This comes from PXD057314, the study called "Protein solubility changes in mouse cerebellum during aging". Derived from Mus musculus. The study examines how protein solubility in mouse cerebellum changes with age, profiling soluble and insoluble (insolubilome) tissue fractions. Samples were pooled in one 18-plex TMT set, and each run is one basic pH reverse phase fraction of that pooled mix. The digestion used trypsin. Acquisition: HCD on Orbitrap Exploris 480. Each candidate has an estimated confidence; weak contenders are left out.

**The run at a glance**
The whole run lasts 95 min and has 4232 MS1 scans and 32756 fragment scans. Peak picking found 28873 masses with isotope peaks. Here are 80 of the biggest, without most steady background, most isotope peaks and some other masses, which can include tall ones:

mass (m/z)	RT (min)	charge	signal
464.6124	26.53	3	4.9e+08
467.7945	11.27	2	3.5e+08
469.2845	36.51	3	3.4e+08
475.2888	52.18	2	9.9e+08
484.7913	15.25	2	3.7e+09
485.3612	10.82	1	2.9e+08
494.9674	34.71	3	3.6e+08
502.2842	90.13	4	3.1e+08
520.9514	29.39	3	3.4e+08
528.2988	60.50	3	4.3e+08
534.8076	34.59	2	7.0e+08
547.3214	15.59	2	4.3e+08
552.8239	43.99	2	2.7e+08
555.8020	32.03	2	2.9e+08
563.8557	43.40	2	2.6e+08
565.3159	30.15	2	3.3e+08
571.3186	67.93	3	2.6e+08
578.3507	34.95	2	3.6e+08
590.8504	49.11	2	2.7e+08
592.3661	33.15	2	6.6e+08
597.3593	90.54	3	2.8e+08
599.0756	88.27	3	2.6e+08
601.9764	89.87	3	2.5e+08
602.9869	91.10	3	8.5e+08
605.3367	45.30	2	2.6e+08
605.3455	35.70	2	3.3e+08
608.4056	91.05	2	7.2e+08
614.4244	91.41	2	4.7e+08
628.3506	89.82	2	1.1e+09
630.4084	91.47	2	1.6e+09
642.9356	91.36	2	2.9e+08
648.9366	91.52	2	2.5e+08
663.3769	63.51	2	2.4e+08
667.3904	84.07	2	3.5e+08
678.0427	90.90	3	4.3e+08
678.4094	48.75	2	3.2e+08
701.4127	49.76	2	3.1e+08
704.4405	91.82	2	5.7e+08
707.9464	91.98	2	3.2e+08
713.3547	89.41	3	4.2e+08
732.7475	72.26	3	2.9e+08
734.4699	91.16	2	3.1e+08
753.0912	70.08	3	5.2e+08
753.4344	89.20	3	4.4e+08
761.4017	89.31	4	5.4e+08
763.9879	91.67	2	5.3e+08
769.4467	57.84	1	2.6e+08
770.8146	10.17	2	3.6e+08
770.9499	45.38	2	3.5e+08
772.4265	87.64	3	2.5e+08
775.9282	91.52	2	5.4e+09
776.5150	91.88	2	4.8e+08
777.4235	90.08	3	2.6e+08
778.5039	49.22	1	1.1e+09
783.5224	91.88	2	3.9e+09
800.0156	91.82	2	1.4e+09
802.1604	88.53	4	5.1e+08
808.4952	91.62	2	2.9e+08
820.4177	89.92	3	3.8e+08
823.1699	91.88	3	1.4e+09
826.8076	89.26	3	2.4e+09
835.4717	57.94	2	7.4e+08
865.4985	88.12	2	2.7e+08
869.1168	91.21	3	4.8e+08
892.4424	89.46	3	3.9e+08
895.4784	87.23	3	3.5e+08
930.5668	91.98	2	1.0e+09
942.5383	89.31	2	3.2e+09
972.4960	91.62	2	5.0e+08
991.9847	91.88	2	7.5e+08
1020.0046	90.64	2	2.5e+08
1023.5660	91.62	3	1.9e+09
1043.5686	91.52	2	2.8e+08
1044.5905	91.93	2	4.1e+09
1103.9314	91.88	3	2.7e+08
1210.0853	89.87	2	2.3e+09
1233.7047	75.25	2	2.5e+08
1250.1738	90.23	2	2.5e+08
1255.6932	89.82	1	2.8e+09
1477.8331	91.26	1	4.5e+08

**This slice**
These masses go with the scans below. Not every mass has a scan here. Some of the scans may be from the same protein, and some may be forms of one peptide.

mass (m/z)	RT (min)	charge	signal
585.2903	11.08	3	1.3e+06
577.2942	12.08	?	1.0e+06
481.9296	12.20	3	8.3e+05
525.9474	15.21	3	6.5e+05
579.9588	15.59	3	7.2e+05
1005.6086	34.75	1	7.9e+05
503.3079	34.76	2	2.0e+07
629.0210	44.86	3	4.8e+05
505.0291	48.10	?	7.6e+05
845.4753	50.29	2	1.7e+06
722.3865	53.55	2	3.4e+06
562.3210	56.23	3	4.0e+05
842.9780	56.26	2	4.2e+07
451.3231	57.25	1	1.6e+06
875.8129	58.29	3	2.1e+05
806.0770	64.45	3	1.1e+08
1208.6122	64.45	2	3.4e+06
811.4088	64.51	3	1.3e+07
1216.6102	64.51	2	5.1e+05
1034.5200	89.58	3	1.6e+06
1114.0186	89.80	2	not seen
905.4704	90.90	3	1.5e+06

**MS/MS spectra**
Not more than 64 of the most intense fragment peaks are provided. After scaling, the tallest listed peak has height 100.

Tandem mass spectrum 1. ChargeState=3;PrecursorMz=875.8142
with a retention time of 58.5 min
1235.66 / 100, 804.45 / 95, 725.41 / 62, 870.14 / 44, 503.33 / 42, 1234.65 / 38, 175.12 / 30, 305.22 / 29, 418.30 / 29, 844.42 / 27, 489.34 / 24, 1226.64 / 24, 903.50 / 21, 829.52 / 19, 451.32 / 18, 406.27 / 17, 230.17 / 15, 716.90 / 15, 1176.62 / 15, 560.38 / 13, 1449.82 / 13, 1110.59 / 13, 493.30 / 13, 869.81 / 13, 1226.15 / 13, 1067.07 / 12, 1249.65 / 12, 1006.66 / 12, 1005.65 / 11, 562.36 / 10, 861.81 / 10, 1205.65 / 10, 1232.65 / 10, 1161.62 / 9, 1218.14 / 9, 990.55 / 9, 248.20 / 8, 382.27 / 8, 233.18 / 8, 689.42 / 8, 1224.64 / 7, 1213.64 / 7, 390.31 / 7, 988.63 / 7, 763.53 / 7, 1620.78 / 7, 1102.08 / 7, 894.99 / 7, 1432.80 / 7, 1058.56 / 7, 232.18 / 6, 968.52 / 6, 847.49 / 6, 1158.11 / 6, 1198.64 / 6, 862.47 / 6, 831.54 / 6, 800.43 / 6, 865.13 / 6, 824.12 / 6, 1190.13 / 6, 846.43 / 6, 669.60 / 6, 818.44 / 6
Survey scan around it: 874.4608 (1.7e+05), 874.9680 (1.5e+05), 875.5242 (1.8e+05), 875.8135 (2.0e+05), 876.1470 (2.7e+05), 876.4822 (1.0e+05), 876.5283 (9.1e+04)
Candidate sequences:
1) [TMTpro]-TSPTEGLADNTNDLEK[TMTpro]RR (good, 90%)
Protein: Calcium-transporting ATPase (Atp2b3, Q0VF55)
Peak identities: y(1) (175.12), tag ion (305.22), y(3)++ (382.27), b(1) (406.27), b(2) (493.30), y(5)++ (503.33), a(3) (562.36), y(9)-NH3++ (716.90), y(9)++ (725.41), y(3) (763.53), y(11)++ (818.44), int. LEK[TMTpro]R (831.54), precursor-H2O+++ (869.81), precursor-NH3+++ (870.14), y(13)-NH3++ (894.99), y(13)++ (903.50), y(5)-NH3 (988.63), b(7) (990.55), y(5) (1005.65), y(5) M+1 (1006.66), y(16)-NH3++ (1058.56), y(16)++ (1067.07), y(17)-NH3++ (1102.08), y(17)++ (1110.59), b(9) (1176.62), y(9)-NH3 (1432.80), y(9) (1449.82), b(13) (1620.78)

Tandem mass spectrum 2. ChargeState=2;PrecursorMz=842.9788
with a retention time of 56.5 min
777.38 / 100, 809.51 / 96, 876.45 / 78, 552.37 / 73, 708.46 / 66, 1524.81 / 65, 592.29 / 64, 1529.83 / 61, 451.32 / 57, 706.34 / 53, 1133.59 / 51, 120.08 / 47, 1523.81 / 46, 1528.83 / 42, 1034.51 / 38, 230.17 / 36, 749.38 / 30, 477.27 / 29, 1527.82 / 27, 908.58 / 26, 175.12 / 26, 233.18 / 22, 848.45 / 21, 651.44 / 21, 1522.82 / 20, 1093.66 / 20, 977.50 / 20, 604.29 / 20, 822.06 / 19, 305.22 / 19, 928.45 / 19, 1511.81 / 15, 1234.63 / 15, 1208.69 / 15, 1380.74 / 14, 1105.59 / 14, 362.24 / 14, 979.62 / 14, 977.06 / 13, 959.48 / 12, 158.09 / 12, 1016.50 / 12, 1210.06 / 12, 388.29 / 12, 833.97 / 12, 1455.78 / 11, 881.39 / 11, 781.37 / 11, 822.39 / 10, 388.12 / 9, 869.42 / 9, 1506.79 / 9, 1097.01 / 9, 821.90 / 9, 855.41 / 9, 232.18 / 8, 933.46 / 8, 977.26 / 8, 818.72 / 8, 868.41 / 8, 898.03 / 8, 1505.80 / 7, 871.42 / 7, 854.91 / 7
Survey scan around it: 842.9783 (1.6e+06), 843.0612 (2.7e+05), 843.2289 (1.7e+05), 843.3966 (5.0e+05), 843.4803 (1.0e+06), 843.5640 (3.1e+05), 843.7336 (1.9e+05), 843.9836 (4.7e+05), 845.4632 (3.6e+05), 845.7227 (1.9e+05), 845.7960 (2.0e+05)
Candidate sequences:
1) [TMTpro]-GDDNAVTGVTK[TMTpro] (firm, 99%)
Protein: Gamma-aminobutyric acid receptor subunit beta-2 (Gabrb2, P63137)
Peak identities: tag ion (305.22), b(1) (362.24), y(1) (451.32), b(2) (477.27), y(2) (552.37), b(3) (592.29), y(3) (651.44), b(4) (706.34), y(4) (708.46), a(5) (749.38), b(5) (777.38), y(5) (809.51), precursor-H2O++ (833.97), a(6) (848.45), b(6) (876.45), y(6) (908.58), b(7)-H2O (959.48), b(7) (977.50), y(7) (979.62), b(8)-H2O (1016.50), b(8) (1034.51), y(8) (1093.66), a(9) (1105.59), b(9) (1133.59), y(9) (1208.69), b(10) (1234.63)

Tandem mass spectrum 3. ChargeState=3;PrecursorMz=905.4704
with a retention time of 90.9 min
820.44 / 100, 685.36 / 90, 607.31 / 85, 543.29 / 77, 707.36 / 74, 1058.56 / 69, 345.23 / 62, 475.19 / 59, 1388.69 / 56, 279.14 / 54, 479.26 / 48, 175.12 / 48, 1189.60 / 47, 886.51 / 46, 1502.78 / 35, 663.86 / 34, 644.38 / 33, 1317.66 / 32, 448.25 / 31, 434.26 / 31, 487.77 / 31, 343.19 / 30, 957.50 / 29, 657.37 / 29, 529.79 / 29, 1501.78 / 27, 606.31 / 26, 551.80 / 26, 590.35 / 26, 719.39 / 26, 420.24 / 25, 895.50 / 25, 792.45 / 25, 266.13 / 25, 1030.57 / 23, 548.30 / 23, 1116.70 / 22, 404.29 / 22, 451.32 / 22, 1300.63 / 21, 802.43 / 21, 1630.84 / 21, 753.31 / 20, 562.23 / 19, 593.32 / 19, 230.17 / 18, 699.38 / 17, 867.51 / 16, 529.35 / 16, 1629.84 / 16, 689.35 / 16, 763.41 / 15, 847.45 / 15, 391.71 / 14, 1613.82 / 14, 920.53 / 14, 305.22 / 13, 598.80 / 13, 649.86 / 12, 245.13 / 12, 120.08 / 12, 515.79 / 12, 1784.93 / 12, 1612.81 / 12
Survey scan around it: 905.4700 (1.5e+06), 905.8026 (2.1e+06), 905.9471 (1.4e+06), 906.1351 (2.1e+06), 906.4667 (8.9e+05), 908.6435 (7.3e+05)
Candidate sequences:
1) [TMTpro]-DGETIHQQLAQMGDLEAIDVAR (firm, 99%)
Protein: ADP-ribosylhydrolase ARH1 (Adprh, P54923)
Peak identities: y(1) (175.12), int. HQ (266.13), tag ion (305.22), y(3) (345.23), b(1) (420.24), b(6)++ (479.26), b(7)++ (543.29), b(8)-NH3++ (598.80), b(3) (606.31), b(8)++ (607.31), y(6) (644.38), b(9)++ (663.86), b(4)-H2O (689.35), b(10)++ (699.38), b(4) (707.36), b(11)++ (763.41), a(5) (792.45), b(5)-H2O (802.43), b(5) (820.44), y(8) (886.51), b(6) (957.50), y(10) (1058.56), y(11) (1189.60), y(12)-NH3 (1300.63), y(12) (1317.66), y(13) (1388.69), y(14) (1501.78), y(14) M+1 (1502.78), y(15)-NH3 (1612.81), y(15)-NH3 M+1 (1613.82), y(15) (1629.84), y(15) M+1 (1630.84)

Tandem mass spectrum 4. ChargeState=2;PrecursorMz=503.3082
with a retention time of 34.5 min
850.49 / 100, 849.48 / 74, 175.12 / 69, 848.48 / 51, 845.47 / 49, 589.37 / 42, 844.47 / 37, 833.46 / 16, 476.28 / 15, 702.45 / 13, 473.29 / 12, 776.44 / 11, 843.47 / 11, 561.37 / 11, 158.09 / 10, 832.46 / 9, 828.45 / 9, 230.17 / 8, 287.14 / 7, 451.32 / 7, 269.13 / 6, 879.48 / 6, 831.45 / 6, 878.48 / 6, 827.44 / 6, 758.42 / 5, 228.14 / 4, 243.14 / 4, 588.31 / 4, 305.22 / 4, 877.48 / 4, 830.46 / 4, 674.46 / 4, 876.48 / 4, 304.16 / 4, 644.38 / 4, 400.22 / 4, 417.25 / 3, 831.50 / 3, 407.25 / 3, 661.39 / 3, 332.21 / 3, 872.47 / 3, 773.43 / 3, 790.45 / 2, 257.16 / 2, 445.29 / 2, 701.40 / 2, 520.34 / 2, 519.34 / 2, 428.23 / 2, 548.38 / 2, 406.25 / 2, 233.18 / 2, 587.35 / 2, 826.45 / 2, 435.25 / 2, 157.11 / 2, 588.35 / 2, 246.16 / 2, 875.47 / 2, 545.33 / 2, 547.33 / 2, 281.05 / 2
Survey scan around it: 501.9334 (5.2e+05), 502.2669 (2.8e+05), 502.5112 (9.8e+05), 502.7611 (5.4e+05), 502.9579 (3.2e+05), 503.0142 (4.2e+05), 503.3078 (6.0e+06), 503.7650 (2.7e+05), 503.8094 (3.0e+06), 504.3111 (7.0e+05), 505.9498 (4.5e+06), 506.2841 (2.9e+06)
Candidate sequences:
1) [TMTpro]-GGGLIER (firm, 99%)
Protein: ADP-ribosylhydrolase ARH1 (Adprh, P54923)
Peak identities: y(1)-H2O (157.11), y(1)-NH3 (158.09), y(1) (175.12), int. GGL (228.14), y(2)-NH3 (287.14), y(2) (304.16), tag ion (305.22), y(3)-NH3 (400.22), y(3) (417.25), b(3) (476.28), a(4) (561.37), y(5) (587.35), b(4) (589.37), y(6) (644.38), a(5) (674.46), b(5) (702.45), b(6) (831.50)

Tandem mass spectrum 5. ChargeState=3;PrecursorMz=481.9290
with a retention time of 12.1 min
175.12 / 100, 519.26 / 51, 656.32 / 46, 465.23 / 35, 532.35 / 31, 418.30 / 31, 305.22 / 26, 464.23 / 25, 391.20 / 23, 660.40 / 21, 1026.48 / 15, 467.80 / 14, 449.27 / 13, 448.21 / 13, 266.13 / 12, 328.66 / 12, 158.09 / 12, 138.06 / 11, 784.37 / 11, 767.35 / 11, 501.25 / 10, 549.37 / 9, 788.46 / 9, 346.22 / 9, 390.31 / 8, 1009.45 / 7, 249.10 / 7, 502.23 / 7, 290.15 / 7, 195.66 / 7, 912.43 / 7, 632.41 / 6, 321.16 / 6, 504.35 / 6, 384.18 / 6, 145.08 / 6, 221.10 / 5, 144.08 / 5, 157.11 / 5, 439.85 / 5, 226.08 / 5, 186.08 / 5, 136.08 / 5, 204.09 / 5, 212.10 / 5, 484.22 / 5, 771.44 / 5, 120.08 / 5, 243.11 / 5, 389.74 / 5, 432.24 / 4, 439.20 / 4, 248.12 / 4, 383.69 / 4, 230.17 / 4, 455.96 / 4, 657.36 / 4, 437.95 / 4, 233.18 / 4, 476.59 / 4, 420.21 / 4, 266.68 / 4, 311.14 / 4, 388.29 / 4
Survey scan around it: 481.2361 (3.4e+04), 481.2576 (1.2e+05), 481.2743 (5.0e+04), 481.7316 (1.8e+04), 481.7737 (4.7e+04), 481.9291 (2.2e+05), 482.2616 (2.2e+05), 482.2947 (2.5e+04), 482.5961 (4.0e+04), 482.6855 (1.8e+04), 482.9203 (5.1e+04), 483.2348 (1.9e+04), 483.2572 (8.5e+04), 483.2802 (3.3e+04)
Candidate sequences:
1) [TMTpro]-LNQQHQTDR (firm, 99%)
Protein: Microtubule-associated tumor suppressor 1 homolog (Mtus1, Q5HZI1)
Peak identities: y(1)-H2O (157.11), y(1)-NH3 (158.09), y(1) (175.12), int. NQ (243.11), int. QH (266.13), y(2) (290.15), tag ion (305.22), y(5)++ (328.66), y(6)-H2O++ (383.69), y(6)-NH3++ (384.18), a(1) (390.31), y(3) (391.20), b(1) (418.30), y(7)-NH3++ (448.21), y(4)-H2O (501.25), y(4)-NH3 (502.23), a(2) (504.35), y(4) (519.26), b(2) (532.35), a(3) (632.41), y(5) (656.32), b(3) (660.40), y(6)-NH3 (767.35), b(4)-NH3 (771.44), y(6) (784.37), b(4) (788.46), y(7) (912.43), y(8)-NH3 (1009.45), y(8) (1026.48)

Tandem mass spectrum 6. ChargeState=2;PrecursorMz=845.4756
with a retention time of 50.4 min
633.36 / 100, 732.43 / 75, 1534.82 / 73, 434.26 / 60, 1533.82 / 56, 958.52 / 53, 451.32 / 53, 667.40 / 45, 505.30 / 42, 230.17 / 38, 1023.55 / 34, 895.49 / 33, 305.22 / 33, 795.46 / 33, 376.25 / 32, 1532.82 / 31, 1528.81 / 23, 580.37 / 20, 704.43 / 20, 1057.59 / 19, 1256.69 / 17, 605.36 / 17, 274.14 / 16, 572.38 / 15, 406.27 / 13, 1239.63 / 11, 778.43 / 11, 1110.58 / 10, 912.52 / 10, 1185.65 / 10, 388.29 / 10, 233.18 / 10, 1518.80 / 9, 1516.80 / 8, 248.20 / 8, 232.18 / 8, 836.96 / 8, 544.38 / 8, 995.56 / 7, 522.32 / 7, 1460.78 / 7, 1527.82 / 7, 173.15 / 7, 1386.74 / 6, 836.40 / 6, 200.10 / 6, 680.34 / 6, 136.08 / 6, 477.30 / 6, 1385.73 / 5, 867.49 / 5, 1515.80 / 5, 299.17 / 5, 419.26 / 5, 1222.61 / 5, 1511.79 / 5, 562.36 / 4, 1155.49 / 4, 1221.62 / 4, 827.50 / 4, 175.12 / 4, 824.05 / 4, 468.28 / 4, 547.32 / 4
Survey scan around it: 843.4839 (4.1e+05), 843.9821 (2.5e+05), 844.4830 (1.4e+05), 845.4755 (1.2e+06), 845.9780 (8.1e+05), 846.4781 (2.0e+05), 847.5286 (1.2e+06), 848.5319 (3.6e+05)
Candidate sequences:
1) [TMTpro]-EAQVYQSEK[TMTpro] (firm, 99%)
Protein: Centrosomal protein of 170 kDa (Cep170, Q6A065)
Peak identities: imm. Y (136.08), int. AQ (200.10), int. AQV (299.17), tag ion (305.22), a(1) (406.27), b(1) (434.26), y(1) (451.32), a(2) (477.30), b(2) (505.30), y(2)-H2O (562.36), y(2) (580.37), a(3) (605.36), b(3) (633.36), y(3) (667.40), a(4) (704.43), b(4) (732.43), y(4)-NH3 (778.43), y(4) (795.46), precursor-NH3++ (836.96), a(5) (867.49), b(5) (895.49), y(5) (958.52), a(6) (995.56), b(6) (1023.55), y(6) (1057.59), b(7) (1110.58), y(7) (1185.65), b(8)-H2O (1221.62), b(8) (1239.63), y(8) (1256.69)

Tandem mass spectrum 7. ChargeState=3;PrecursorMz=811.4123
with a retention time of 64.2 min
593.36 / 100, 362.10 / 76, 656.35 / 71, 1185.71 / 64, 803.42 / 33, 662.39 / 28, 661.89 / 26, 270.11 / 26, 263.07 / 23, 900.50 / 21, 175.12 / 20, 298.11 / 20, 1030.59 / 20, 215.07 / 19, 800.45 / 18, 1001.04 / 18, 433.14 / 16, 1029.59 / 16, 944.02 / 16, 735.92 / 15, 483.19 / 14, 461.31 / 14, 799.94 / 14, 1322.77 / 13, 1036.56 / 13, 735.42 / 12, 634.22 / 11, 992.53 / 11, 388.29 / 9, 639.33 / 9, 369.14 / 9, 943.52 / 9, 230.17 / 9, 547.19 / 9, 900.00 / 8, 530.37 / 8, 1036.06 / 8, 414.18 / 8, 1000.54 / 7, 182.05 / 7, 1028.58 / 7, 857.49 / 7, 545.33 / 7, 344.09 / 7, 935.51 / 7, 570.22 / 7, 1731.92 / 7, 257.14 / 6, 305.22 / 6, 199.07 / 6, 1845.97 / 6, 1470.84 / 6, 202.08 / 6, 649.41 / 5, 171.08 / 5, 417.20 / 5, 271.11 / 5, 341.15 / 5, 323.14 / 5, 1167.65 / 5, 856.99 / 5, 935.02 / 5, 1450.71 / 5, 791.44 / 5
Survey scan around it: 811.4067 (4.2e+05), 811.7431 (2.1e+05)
Candidate sequences:
1) [Acetyl]-GDM[Oxidation]ANSSIEFHPK[TMTpro]PQQQR (firm, 99%)
Protein: Calcium-transporting ATPase (Atp2b3, Q0VF55)
Peak identities: y(1) (175.12), int. NS (202.08), b(2) (215.07), int. DM[Oxidation] (263.07), b(3)-CH4SO (298.11), tag ion (305.22), b(3)-H2O (344.09), b(3) (362.10), b(4)-CH4SO (369.14), int. EFH (414.18), int. SSIE (417.20), b(4) (433.14), b(5)-CH4SO (483.19), int. PK[TMTpro] (530.37), b(5) (547.19), b(6)-CH4SO (570.22), y(7)++ (593.36), b(6) (634.22), y(5)-NH3 (639.33), y(5) (656.35), y(8)++ (661.89), y(8)++ M+1 (662.39), y(9)++ (735.42), y(9)++ M+1 (735.92), y(10)++ (799.94), y(10)++ M+1 (800.45), y(12)++ (900.00), y(13)++ (943.52), y(13)++ M+1 (944.02), y(14)++ (1000.54), y(15)++ (1036.06), y(15)++ M+1 (1036.56), y(7) (1185.71), y(8) (1322.77)

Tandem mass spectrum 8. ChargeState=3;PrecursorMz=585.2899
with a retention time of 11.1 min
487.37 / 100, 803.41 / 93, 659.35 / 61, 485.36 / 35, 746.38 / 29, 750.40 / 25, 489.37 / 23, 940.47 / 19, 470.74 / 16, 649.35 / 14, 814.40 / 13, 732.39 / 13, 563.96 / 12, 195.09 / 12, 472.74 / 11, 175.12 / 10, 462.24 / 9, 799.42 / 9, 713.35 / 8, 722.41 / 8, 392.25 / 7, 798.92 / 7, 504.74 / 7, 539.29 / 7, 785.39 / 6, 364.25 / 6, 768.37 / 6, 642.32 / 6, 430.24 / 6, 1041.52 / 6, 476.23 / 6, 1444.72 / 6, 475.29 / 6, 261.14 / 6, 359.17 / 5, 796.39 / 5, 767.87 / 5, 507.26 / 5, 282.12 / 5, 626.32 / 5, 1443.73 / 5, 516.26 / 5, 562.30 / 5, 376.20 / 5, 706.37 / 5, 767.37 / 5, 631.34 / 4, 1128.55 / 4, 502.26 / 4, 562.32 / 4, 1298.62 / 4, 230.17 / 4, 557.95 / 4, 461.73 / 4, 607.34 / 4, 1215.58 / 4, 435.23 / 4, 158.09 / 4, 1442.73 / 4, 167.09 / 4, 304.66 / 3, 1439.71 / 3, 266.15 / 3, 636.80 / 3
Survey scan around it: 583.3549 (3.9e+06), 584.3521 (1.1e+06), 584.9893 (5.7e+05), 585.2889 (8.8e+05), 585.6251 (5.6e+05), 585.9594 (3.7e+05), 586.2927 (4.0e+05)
Candidate sequences:
1) [TMTpro]-SM[Oxidation]SSTHGSPSVNSR (firm, 99%)
Protein: Centrosomal protein of 170 kDa (Cep170, Q6A065)
Peak identities: y(1)-NH3 (158.09), int. HG-CO (167.09), y(1) (175.12), int. HG (195.09), int. HGS (282.12), y(3)-NH3 (359.17), a(1) (364.25), y(3) (376.20), b(1) (392.25), y(9)-H2O++ (461.73), y(9)++ (470.74), b(2)-CH4SO (475.29), b(6)++ (476.23), b(7)++ (504.74), b(2) (539.29), y(5) (562.30), b(3)-CH4SO (562.32), precursor-CH4SO+++ (563.96), b(3) (626.32), y(6)-NH3 (642.32), b(4)-CH4SO (649.35), y(6) (659.35), b(4) (713.35), y(7) (746.38), b(5)-CH4SO (750.40), y(8)-H2O (785.39), b(5)-H2O (796.39), y(8) (803.41), b(5) (814.40), y(9) (940.47), y(10) (1041.52), y(11) (1128.55), y(12) (1215.58), y(13)-CH4SO (1298.62)

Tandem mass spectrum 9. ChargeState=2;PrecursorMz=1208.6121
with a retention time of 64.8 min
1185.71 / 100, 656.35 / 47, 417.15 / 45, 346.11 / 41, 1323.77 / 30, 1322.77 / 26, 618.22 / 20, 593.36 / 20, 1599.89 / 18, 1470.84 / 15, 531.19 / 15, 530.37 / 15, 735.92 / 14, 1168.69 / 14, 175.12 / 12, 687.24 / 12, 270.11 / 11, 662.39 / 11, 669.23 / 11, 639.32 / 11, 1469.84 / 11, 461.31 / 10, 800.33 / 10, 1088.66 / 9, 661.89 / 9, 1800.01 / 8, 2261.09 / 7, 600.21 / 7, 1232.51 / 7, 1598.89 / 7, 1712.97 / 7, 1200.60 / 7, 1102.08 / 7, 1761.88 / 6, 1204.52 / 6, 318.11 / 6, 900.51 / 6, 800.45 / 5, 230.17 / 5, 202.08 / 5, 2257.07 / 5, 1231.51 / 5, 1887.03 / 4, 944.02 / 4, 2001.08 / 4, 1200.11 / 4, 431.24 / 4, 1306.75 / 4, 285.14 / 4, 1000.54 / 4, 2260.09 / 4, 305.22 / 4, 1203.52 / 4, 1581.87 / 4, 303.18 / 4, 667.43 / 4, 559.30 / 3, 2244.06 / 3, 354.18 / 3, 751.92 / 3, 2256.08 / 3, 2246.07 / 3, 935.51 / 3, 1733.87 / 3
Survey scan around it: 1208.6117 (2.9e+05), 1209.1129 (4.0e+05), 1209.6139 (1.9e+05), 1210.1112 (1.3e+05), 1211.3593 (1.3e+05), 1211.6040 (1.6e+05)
Against scan 7, this peptide measures about 16.01 Da lighter. The peaks in common include that scan's y(1), y(5), y(7), y(8) and y(14)++. Moved by the same mass: scan 7's b(4) to 417.15, b(5) to 531.19, b(6) to 618.22.
Candidate sequences:
1) [Acetyl]-GDMANSSIEFHPK[TMTpro]PQQQR (firm, 99%)
Protein: Calcium-transporting ATPase (Atp2b3, Q0VF55)
Peak identities: y(1) (175.12), int. NS (202.08), int. FH (285.14), y(2) (303.18), tag ion (305.22), a(3) (318.11), b(3) (346.11), int. PQQ (354.18), b(4) (417.15), y(3) (431.24), int. PK[TMTpro] (530.37), b(5) (531.19), y(4) (559.30), b(6)-H2O (600.21), b(6) (618.22), y(5)-NH3 (639.32), y(5) (656.35), int. HPK[TMTpro] (667.43), b(7)-H2O (687.24), b(8)-H2O (800.33), y(14)++ (1000.54), y(6) (1088.66), y(7)-NH3 (1168.69), y(7) (1185.71), precursor-NH3++ (1200.11), precursor-NH3++ M+1 (1200.60), a(11) (1203.52), b(11) (1231.51), b(11) M+1 (1232.51), y(8) (1322.77), y(8) M+1 (1323.77), y(9) (1469.84), y(9) M+1 (1470.84), y(10) (1598.89)

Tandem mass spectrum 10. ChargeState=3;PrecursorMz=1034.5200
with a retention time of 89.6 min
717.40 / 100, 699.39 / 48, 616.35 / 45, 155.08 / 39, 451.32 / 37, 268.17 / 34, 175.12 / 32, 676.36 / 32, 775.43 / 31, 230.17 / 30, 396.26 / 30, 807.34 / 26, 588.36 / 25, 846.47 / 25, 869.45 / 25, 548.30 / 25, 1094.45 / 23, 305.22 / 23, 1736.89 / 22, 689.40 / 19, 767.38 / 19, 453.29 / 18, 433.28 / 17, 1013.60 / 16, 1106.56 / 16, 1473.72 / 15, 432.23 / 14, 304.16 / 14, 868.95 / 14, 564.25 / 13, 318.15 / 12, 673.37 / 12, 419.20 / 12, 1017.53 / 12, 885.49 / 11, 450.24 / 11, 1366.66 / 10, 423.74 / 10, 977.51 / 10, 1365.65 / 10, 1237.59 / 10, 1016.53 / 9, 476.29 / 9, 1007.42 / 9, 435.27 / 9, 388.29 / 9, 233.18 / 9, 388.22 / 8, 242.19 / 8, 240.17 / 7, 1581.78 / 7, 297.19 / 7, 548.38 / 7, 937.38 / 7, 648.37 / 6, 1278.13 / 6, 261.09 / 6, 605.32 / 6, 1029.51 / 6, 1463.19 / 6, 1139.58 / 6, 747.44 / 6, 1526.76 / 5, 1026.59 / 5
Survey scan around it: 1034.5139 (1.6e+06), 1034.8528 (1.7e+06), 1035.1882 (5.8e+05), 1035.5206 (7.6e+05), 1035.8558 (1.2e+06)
Candidate sequences:
1) [TMTpro]-QDGAVAMEMQPLK[TMTpro]SAEGGEMEER (firm, 99%)
Protein: Calcium-transporting ATPase (Atp2b3, Q0VF55)
Peak identities: y(1) (175.12), y(2) (304.16), tag ion (305.22), b(1) (433.28), b(2) (548.30), y(4) (564.25), b(3) (605.32), a(4) (648.37), b(4) (676.36), a(5) (747.44), b(5) (775.43), y(7) (807.34), b(6) (846.47), y(13)++ (868.95), y(13)++ M+1 (869.45), b(7) (977.51), y(9) (1007.42), y(10) (1094.45), b(8) (1106.56), b(9) (1237.59), b(10) (1365.65), b(10) M+1 (1366.66), y(11) (1526.76), y(13) (1736.89)

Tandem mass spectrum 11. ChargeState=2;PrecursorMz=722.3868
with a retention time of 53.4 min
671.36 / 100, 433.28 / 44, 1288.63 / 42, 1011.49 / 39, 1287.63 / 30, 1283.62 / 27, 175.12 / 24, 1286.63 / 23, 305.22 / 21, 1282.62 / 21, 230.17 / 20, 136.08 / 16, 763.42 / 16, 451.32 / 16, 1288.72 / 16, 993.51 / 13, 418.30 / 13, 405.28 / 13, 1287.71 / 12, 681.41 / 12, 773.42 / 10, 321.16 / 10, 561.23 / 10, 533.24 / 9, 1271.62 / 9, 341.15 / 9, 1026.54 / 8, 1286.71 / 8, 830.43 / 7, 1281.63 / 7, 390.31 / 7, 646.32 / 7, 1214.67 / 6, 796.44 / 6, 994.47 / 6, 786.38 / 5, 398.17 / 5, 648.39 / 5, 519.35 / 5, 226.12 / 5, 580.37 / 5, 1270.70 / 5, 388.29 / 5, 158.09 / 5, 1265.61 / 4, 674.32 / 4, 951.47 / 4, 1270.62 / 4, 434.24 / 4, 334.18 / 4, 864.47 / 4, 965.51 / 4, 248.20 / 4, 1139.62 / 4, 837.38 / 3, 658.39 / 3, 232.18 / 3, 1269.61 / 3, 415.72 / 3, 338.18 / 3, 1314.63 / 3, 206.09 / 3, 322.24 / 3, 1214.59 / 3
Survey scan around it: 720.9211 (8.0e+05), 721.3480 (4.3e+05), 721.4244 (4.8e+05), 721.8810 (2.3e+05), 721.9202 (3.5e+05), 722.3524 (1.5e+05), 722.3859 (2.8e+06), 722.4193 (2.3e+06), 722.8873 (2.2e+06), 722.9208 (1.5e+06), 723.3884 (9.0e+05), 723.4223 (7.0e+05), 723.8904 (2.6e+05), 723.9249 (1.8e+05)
Candidate sequences:
1) [TMTpro]-QPQDGYLYR (firm, 99%)
Protein: Insulin-like growth factor 1 receptor (Igf1r, Q60751)
Peak identities: imm. Y (136.08), y(1)-NH3 (158.09), y(1) (175.12), int. PQ (226.12), tag ion (305.22), y(2)-NH3 (321.16), int. GYL (334.18), y(2) (338.18), int. PQD (341.15), int. PQDG (398.17), a(1) (405.28), b(1) (433.28), y(3)-NH3 (434.24), int. PQDGY (561.23), b(3) (658.39), y(5) (671.36), int. PQDGYL (674.32), b(4) (773.42), y(6) (786.38), b(5) (830.43), b(6) (993.51), y(8)-NH3 (994.47), y(8) (1011.49)
Looks chimeric with: [TMTpro]-LTEDTEK[TMTpro] [z=2] - y(1) (451.32), b(2) (519.35), y(2) (580.37), b(3) (648.39), y(3) (681.41), b(4) (763.42), y(4) (796.44), b(5) (864.47), y(6) (1026.54)

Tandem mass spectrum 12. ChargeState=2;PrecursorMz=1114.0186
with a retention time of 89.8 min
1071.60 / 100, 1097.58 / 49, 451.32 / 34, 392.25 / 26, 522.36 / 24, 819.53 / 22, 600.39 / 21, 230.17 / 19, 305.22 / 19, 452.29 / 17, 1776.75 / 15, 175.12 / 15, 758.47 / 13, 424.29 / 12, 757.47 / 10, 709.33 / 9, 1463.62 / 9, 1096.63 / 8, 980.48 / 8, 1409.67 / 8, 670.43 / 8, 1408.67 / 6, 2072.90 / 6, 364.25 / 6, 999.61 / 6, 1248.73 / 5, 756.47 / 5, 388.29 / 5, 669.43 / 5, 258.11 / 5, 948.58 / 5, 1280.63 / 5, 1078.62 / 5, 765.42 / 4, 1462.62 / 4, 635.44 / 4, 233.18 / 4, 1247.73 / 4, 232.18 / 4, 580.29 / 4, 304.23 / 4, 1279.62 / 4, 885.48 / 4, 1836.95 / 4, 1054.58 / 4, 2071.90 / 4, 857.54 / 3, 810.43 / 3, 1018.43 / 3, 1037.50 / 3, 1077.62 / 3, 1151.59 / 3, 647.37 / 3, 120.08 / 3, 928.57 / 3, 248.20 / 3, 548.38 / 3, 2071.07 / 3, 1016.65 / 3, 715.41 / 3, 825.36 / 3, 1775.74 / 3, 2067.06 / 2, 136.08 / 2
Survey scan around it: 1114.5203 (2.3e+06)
Candidate sequences:
1) [TMTpro]-FPTDYASTSEDEFGSNR (good, 90%)
Protein: Centrosomal protein of 170 kDa (Cep170, Q6A065)
Peak identities: imm. F (120.08), imm. Y (136.08), y(1) (175.12), tag ion (305.22), a(1) (424.29), b(1) (452.29), y(5) (580.29), y(6) (709.33), b(4) (765.42), y(13) (1462.62), y(16) (1775.74)

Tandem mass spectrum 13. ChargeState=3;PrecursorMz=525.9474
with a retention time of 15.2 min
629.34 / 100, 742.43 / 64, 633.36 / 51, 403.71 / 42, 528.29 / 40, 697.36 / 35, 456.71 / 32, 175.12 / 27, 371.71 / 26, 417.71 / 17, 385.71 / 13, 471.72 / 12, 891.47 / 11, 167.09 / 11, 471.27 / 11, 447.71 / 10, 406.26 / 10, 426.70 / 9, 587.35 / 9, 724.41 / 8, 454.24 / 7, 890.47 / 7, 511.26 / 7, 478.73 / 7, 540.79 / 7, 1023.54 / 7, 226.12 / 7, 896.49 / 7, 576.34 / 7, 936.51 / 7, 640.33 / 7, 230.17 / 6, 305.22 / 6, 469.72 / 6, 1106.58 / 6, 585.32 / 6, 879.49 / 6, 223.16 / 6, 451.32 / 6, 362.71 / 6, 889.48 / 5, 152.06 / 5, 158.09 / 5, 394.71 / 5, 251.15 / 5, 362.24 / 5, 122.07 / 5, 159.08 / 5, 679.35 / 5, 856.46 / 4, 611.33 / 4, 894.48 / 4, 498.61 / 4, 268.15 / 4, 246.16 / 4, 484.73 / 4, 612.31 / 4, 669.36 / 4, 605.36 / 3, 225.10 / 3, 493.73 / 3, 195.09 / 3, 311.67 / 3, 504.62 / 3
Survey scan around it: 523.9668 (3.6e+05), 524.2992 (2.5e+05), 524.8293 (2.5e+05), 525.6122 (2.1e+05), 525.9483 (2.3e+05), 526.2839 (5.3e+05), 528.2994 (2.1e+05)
Candidate sequences:
1) [TMTpro]-TM[Oxidation]SGHLTGPQAR (good, 90%)
Protein: Intersectin-1 (Itsn1, Q9Z0R4)
Peak identities: y(1)-NH3 (158.09), int. TG (159.08), int. GH-CO (167.09), y(1) (175.12), int. GH (195.09), int. HL-CO (223.16), int. PQ (226.12), y(2) (246.16), int. HL (251.15), tag ion (305.22), y(7)-H2O++ (362.71), y(7)++ (371.71), b(1) (406.26), b(5)++ (417.71), y(4)-NH3 (454.24), y(4) (471.27), precursor-CH4SO+++ (504.62), y(5)-NH3 (511.26), y(5) (528.29), b(3)-CH4SO (576.34), y(6)-H2O (611.33), y(6)-NH3 (612.31), y(6) (629.34), b(4)-CH4SO (633.36), b(3) (640.33), a(4) (669.36), b(4)-H2O (679.35), b(4) (697.36), y(7)-H2O (724.41), y(7) (742.43), y(8) (879.49), y(9) (936.51), y(10) (1023.54), y(11)-CH4SO (1106.58)

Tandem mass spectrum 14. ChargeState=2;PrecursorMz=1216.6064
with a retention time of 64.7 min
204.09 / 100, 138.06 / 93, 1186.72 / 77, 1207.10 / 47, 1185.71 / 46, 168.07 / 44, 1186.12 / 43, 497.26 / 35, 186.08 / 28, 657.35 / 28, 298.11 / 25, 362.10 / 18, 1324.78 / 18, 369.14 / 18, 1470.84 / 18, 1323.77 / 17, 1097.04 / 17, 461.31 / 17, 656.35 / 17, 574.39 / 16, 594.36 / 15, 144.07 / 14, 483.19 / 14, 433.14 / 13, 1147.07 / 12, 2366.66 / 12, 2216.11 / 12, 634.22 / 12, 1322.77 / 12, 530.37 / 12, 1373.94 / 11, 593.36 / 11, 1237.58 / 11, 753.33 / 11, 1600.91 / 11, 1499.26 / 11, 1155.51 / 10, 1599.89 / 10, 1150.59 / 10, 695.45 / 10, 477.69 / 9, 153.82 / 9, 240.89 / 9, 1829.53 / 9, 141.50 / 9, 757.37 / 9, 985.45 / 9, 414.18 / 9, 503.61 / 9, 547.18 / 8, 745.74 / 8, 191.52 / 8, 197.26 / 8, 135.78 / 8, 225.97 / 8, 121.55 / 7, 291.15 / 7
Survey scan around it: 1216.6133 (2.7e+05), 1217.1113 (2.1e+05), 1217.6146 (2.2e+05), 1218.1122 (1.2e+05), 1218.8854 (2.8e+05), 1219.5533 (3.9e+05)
The same neutral mass as scan 7, at another charge and at about the same time. Shared peaks include scan 7's b(3), b(4), b(5), b(6), y(5), y(7) and y(8).
Candidate sequences:
1) [Acetyl]-GDM[Oxidation]ANSSIEFHPK[TMTpro]PQQQR (good, 90%)
Protein: Calcium-transporting ATPase (Atp2b3, Q0VF55)
Peak identities: b(3)-CH4SO (298.11), b(3) (362.10), b(4)-CH4SO (369.14), b(4) (433.14), b(5)-CH4SO (483.19), b(5) (547.18), b(6) (634.22), y(5) (656.35), y(7) (1185.71), y(8) (1322.77), y(8) M+1 (1323.77), y(8) M+2 (1324.78)

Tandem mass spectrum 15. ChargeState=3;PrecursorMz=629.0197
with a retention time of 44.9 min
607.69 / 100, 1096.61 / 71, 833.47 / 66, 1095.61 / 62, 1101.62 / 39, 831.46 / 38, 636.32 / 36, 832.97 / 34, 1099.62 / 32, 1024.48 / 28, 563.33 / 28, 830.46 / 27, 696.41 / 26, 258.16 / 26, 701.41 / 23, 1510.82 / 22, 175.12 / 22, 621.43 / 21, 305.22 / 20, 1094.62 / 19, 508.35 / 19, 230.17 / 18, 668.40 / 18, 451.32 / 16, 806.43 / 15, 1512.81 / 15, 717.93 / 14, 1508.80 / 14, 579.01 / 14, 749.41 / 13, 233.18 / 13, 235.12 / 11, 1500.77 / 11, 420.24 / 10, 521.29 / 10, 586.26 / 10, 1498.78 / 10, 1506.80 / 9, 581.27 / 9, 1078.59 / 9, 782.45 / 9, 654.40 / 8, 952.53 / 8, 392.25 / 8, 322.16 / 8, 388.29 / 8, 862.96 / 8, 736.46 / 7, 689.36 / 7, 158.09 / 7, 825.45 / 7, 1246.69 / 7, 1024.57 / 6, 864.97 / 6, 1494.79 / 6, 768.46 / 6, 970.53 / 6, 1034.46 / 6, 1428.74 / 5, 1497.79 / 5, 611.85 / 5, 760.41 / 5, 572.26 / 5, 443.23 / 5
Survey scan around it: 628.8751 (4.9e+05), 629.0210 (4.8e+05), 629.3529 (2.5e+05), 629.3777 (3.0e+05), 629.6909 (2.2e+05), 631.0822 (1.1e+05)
Candidate sequences:
1) [TMTpro]-DGSK[TMTpro]EPIVEM[Oxidation]R (good, 90%)
Protein: Neural cell adhesion molecule 2 (Ncam2, O35136)
Peak identities: y(1)-NH3 (158.09), y(1) (175.12), y(2)-CH4SO (258.16), tag ion (305.22), y(2) (322.16), a(1) (392.25), b(1) (420.24), b(5)++ (563.33), precursor-CH4SO+++ (607.69), b(6)++ (611.85), b(7)++ (668.40), y(6)-CH4SO (696.41), b(8)++ (717.93), y(6) (760.41), b(9)++ (782.45), y(7)-CH4SO (825.45)

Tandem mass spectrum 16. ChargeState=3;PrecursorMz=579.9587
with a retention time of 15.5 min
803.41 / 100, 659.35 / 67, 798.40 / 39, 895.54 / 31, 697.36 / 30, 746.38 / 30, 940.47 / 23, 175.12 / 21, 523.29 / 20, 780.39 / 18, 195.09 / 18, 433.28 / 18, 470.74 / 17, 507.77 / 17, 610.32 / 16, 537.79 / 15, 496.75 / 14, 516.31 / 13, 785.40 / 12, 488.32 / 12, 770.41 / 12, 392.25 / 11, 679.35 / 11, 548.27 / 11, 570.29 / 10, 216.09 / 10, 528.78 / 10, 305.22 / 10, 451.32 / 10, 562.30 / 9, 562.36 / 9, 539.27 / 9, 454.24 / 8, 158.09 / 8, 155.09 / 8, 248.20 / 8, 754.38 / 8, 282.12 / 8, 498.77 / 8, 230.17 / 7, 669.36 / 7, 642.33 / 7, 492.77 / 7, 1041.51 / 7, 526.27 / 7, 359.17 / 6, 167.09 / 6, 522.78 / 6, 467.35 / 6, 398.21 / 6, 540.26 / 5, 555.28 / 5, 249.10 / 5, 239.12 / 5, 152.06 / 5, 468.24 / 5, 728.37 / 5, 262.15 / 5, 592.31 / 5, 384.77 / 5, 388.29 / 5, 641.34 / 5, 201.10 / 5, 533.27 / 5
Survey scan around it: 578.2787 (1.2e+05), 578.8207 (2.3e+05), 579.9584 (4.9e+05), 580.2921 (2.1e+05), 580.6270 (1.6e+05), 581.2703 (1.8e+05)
Compared with scan 8, this peptide measures about 15.99 Da lighter. Shared peaks include that scan's y(1), y(5), y(6), y(7), y(8), y(9), y(9)++ and y(10). Moved by the same mass, divided by the ion's charge: that scan's b(2) to 523.29, b(3) to 610.32, b(4) to 697.36, b(5) to 798.40, b(6)++ to 468.24.
Candidate sequences:
1) [TMTpro]-SMSSTHGSPSVNSR (firm, 99%)
Protein: Centrosomal protein of 170 kDa (Cep170, Q6A065)
Peak identities: y(1)-NH3 (158.09), int. HG-CO (167.09), y(1) (175.12), int. HG (195.09), int. TH (239.12), y(2) (262.15), int. HGS (282.12), tag ion (305.22), y(3)-NH3 (359.17), b(1) (392.25), int. PSVN (398.21), b(6)++ (468.24), y(9)++ (470.74), b(7)++ (496.75), b(2) (523.29), b(8)++ (540.26), y(5) (562.30), b(3)-H2O (592.31), b(3) (610.32), y(6)-H2O (641.34), y(6)-NH3 (642.33), y(6) (659.35), a(4) (669.36), b(4)-H2O (679.35), b(4) (697.36), y(7)-H2O (728.37), y(7) (746.38), a(5) (770.41), b(5)-H2O (780.39), y(8)-H2O (785.40), b(5) (798.40), y(8) (803.41), y(9) (940.47), y(10) (1041.51)

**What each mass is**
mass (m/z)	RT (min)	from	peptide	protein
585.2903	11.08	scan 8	[TMTpro]-SM[Oxidation]SSTHGSPSVNSR	Cep170
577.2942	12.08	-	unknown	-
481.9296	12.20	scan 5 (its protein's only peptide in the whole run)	[TMTpro]-LNQQHQTDR	Mtus1 (rests on one peptide)
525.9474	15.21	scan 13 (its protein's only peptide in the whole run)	[TMTpro]-TM[Oxidation]SGHLTGPQAR	Itsn1 (rests on one peptide)
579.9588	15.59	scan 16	[TMTpro]-SMSSTHGSPSVNSR	Cep170
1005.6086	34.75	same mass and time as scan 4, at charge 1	[TMTpro]-GGGLIER	Adprh
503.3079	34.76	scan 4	[TMTpro]-GGGLIER	Adprh
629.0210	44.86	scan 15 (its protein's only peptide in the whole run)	[TMTpro]-DGSK[TMTpro]EPIVEM[Oxidation]R	Ncam2 (rests on one peptide)
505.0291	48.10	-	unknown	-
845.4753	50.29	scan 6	[TMTpro]-EAQVYQSEK[TMTpro]	Cep170
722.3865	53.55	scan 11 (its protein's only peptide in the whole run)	[TMTpro]-QPQDGYLYR	Igf1r (rests on one peptide)
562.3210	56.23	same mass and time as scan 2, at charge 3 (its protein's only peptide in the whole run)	[TMTpro]-GDDNAVTGVTK[TMTpro]	Gabrb2 (rests on one peptide)
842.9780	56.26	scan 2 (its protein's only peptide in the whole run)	[TMTpro]-GDDNAVTGVTK[TMTpro]	Gabrb2 (rests on one peptide)
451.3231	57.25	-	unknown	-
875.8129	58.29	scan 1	[TMTpro]-TSPTEGLADNTNDLEK[TMTpro]RR	Atp2b3
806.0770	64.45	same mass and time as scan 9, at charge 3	[Acetyl]-GDMANSSIEFHPK[TMTpro]PQQQR	Atp2b3
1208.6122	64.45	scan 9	[Acetyl]-GDMANSSIEFHPK[TMTpro]PQQQR	Atp2b3
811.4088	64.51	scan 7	[Acetyl]-GDM[Oxidation]ANSSIEFHPK[TMTpro]PQQQR	Atp2b3
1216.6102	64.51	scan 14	[Acetyl]-GDM[Oxidation]ANSSIEFHPK[TMTpro]PQQQR	Atp2b3
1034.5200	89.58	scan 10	[TMTpro]-QDGAVAMEMQPLK[TMTpro]SAEGGEMEER	Atp2b3
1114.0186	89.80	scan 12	[TMTpro]-FPTDYASTSEDEFGSNR	Cep170
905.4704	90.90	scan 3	[TMTpro]-DGETIHQQLAQMGDLEAIDVAR	Adprh

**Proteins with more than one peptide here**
- Scans 1, 7, 9, 10 and 14: 3 peptides of Calcium-transporting ATPase (Atp2b3, Q0VF55). These scans cover residues 2-19, 65-82 and 323-345 of its 1220 residues.
- Scans 3 and 4: 2 peptides of ADP-ribosylhydrolase ARH1 (Adprh, P54923). These scans cover residues 2-8 and 34-55 of its 362 residues.
- Scans 6, 8, 12 and 16: 3 peptides of Centrosomal protein of 170 kDa (Cep170, Q6A065). These scans cover residues 676-684, 1206-1219 and 1223-1239 of its 1588 residues.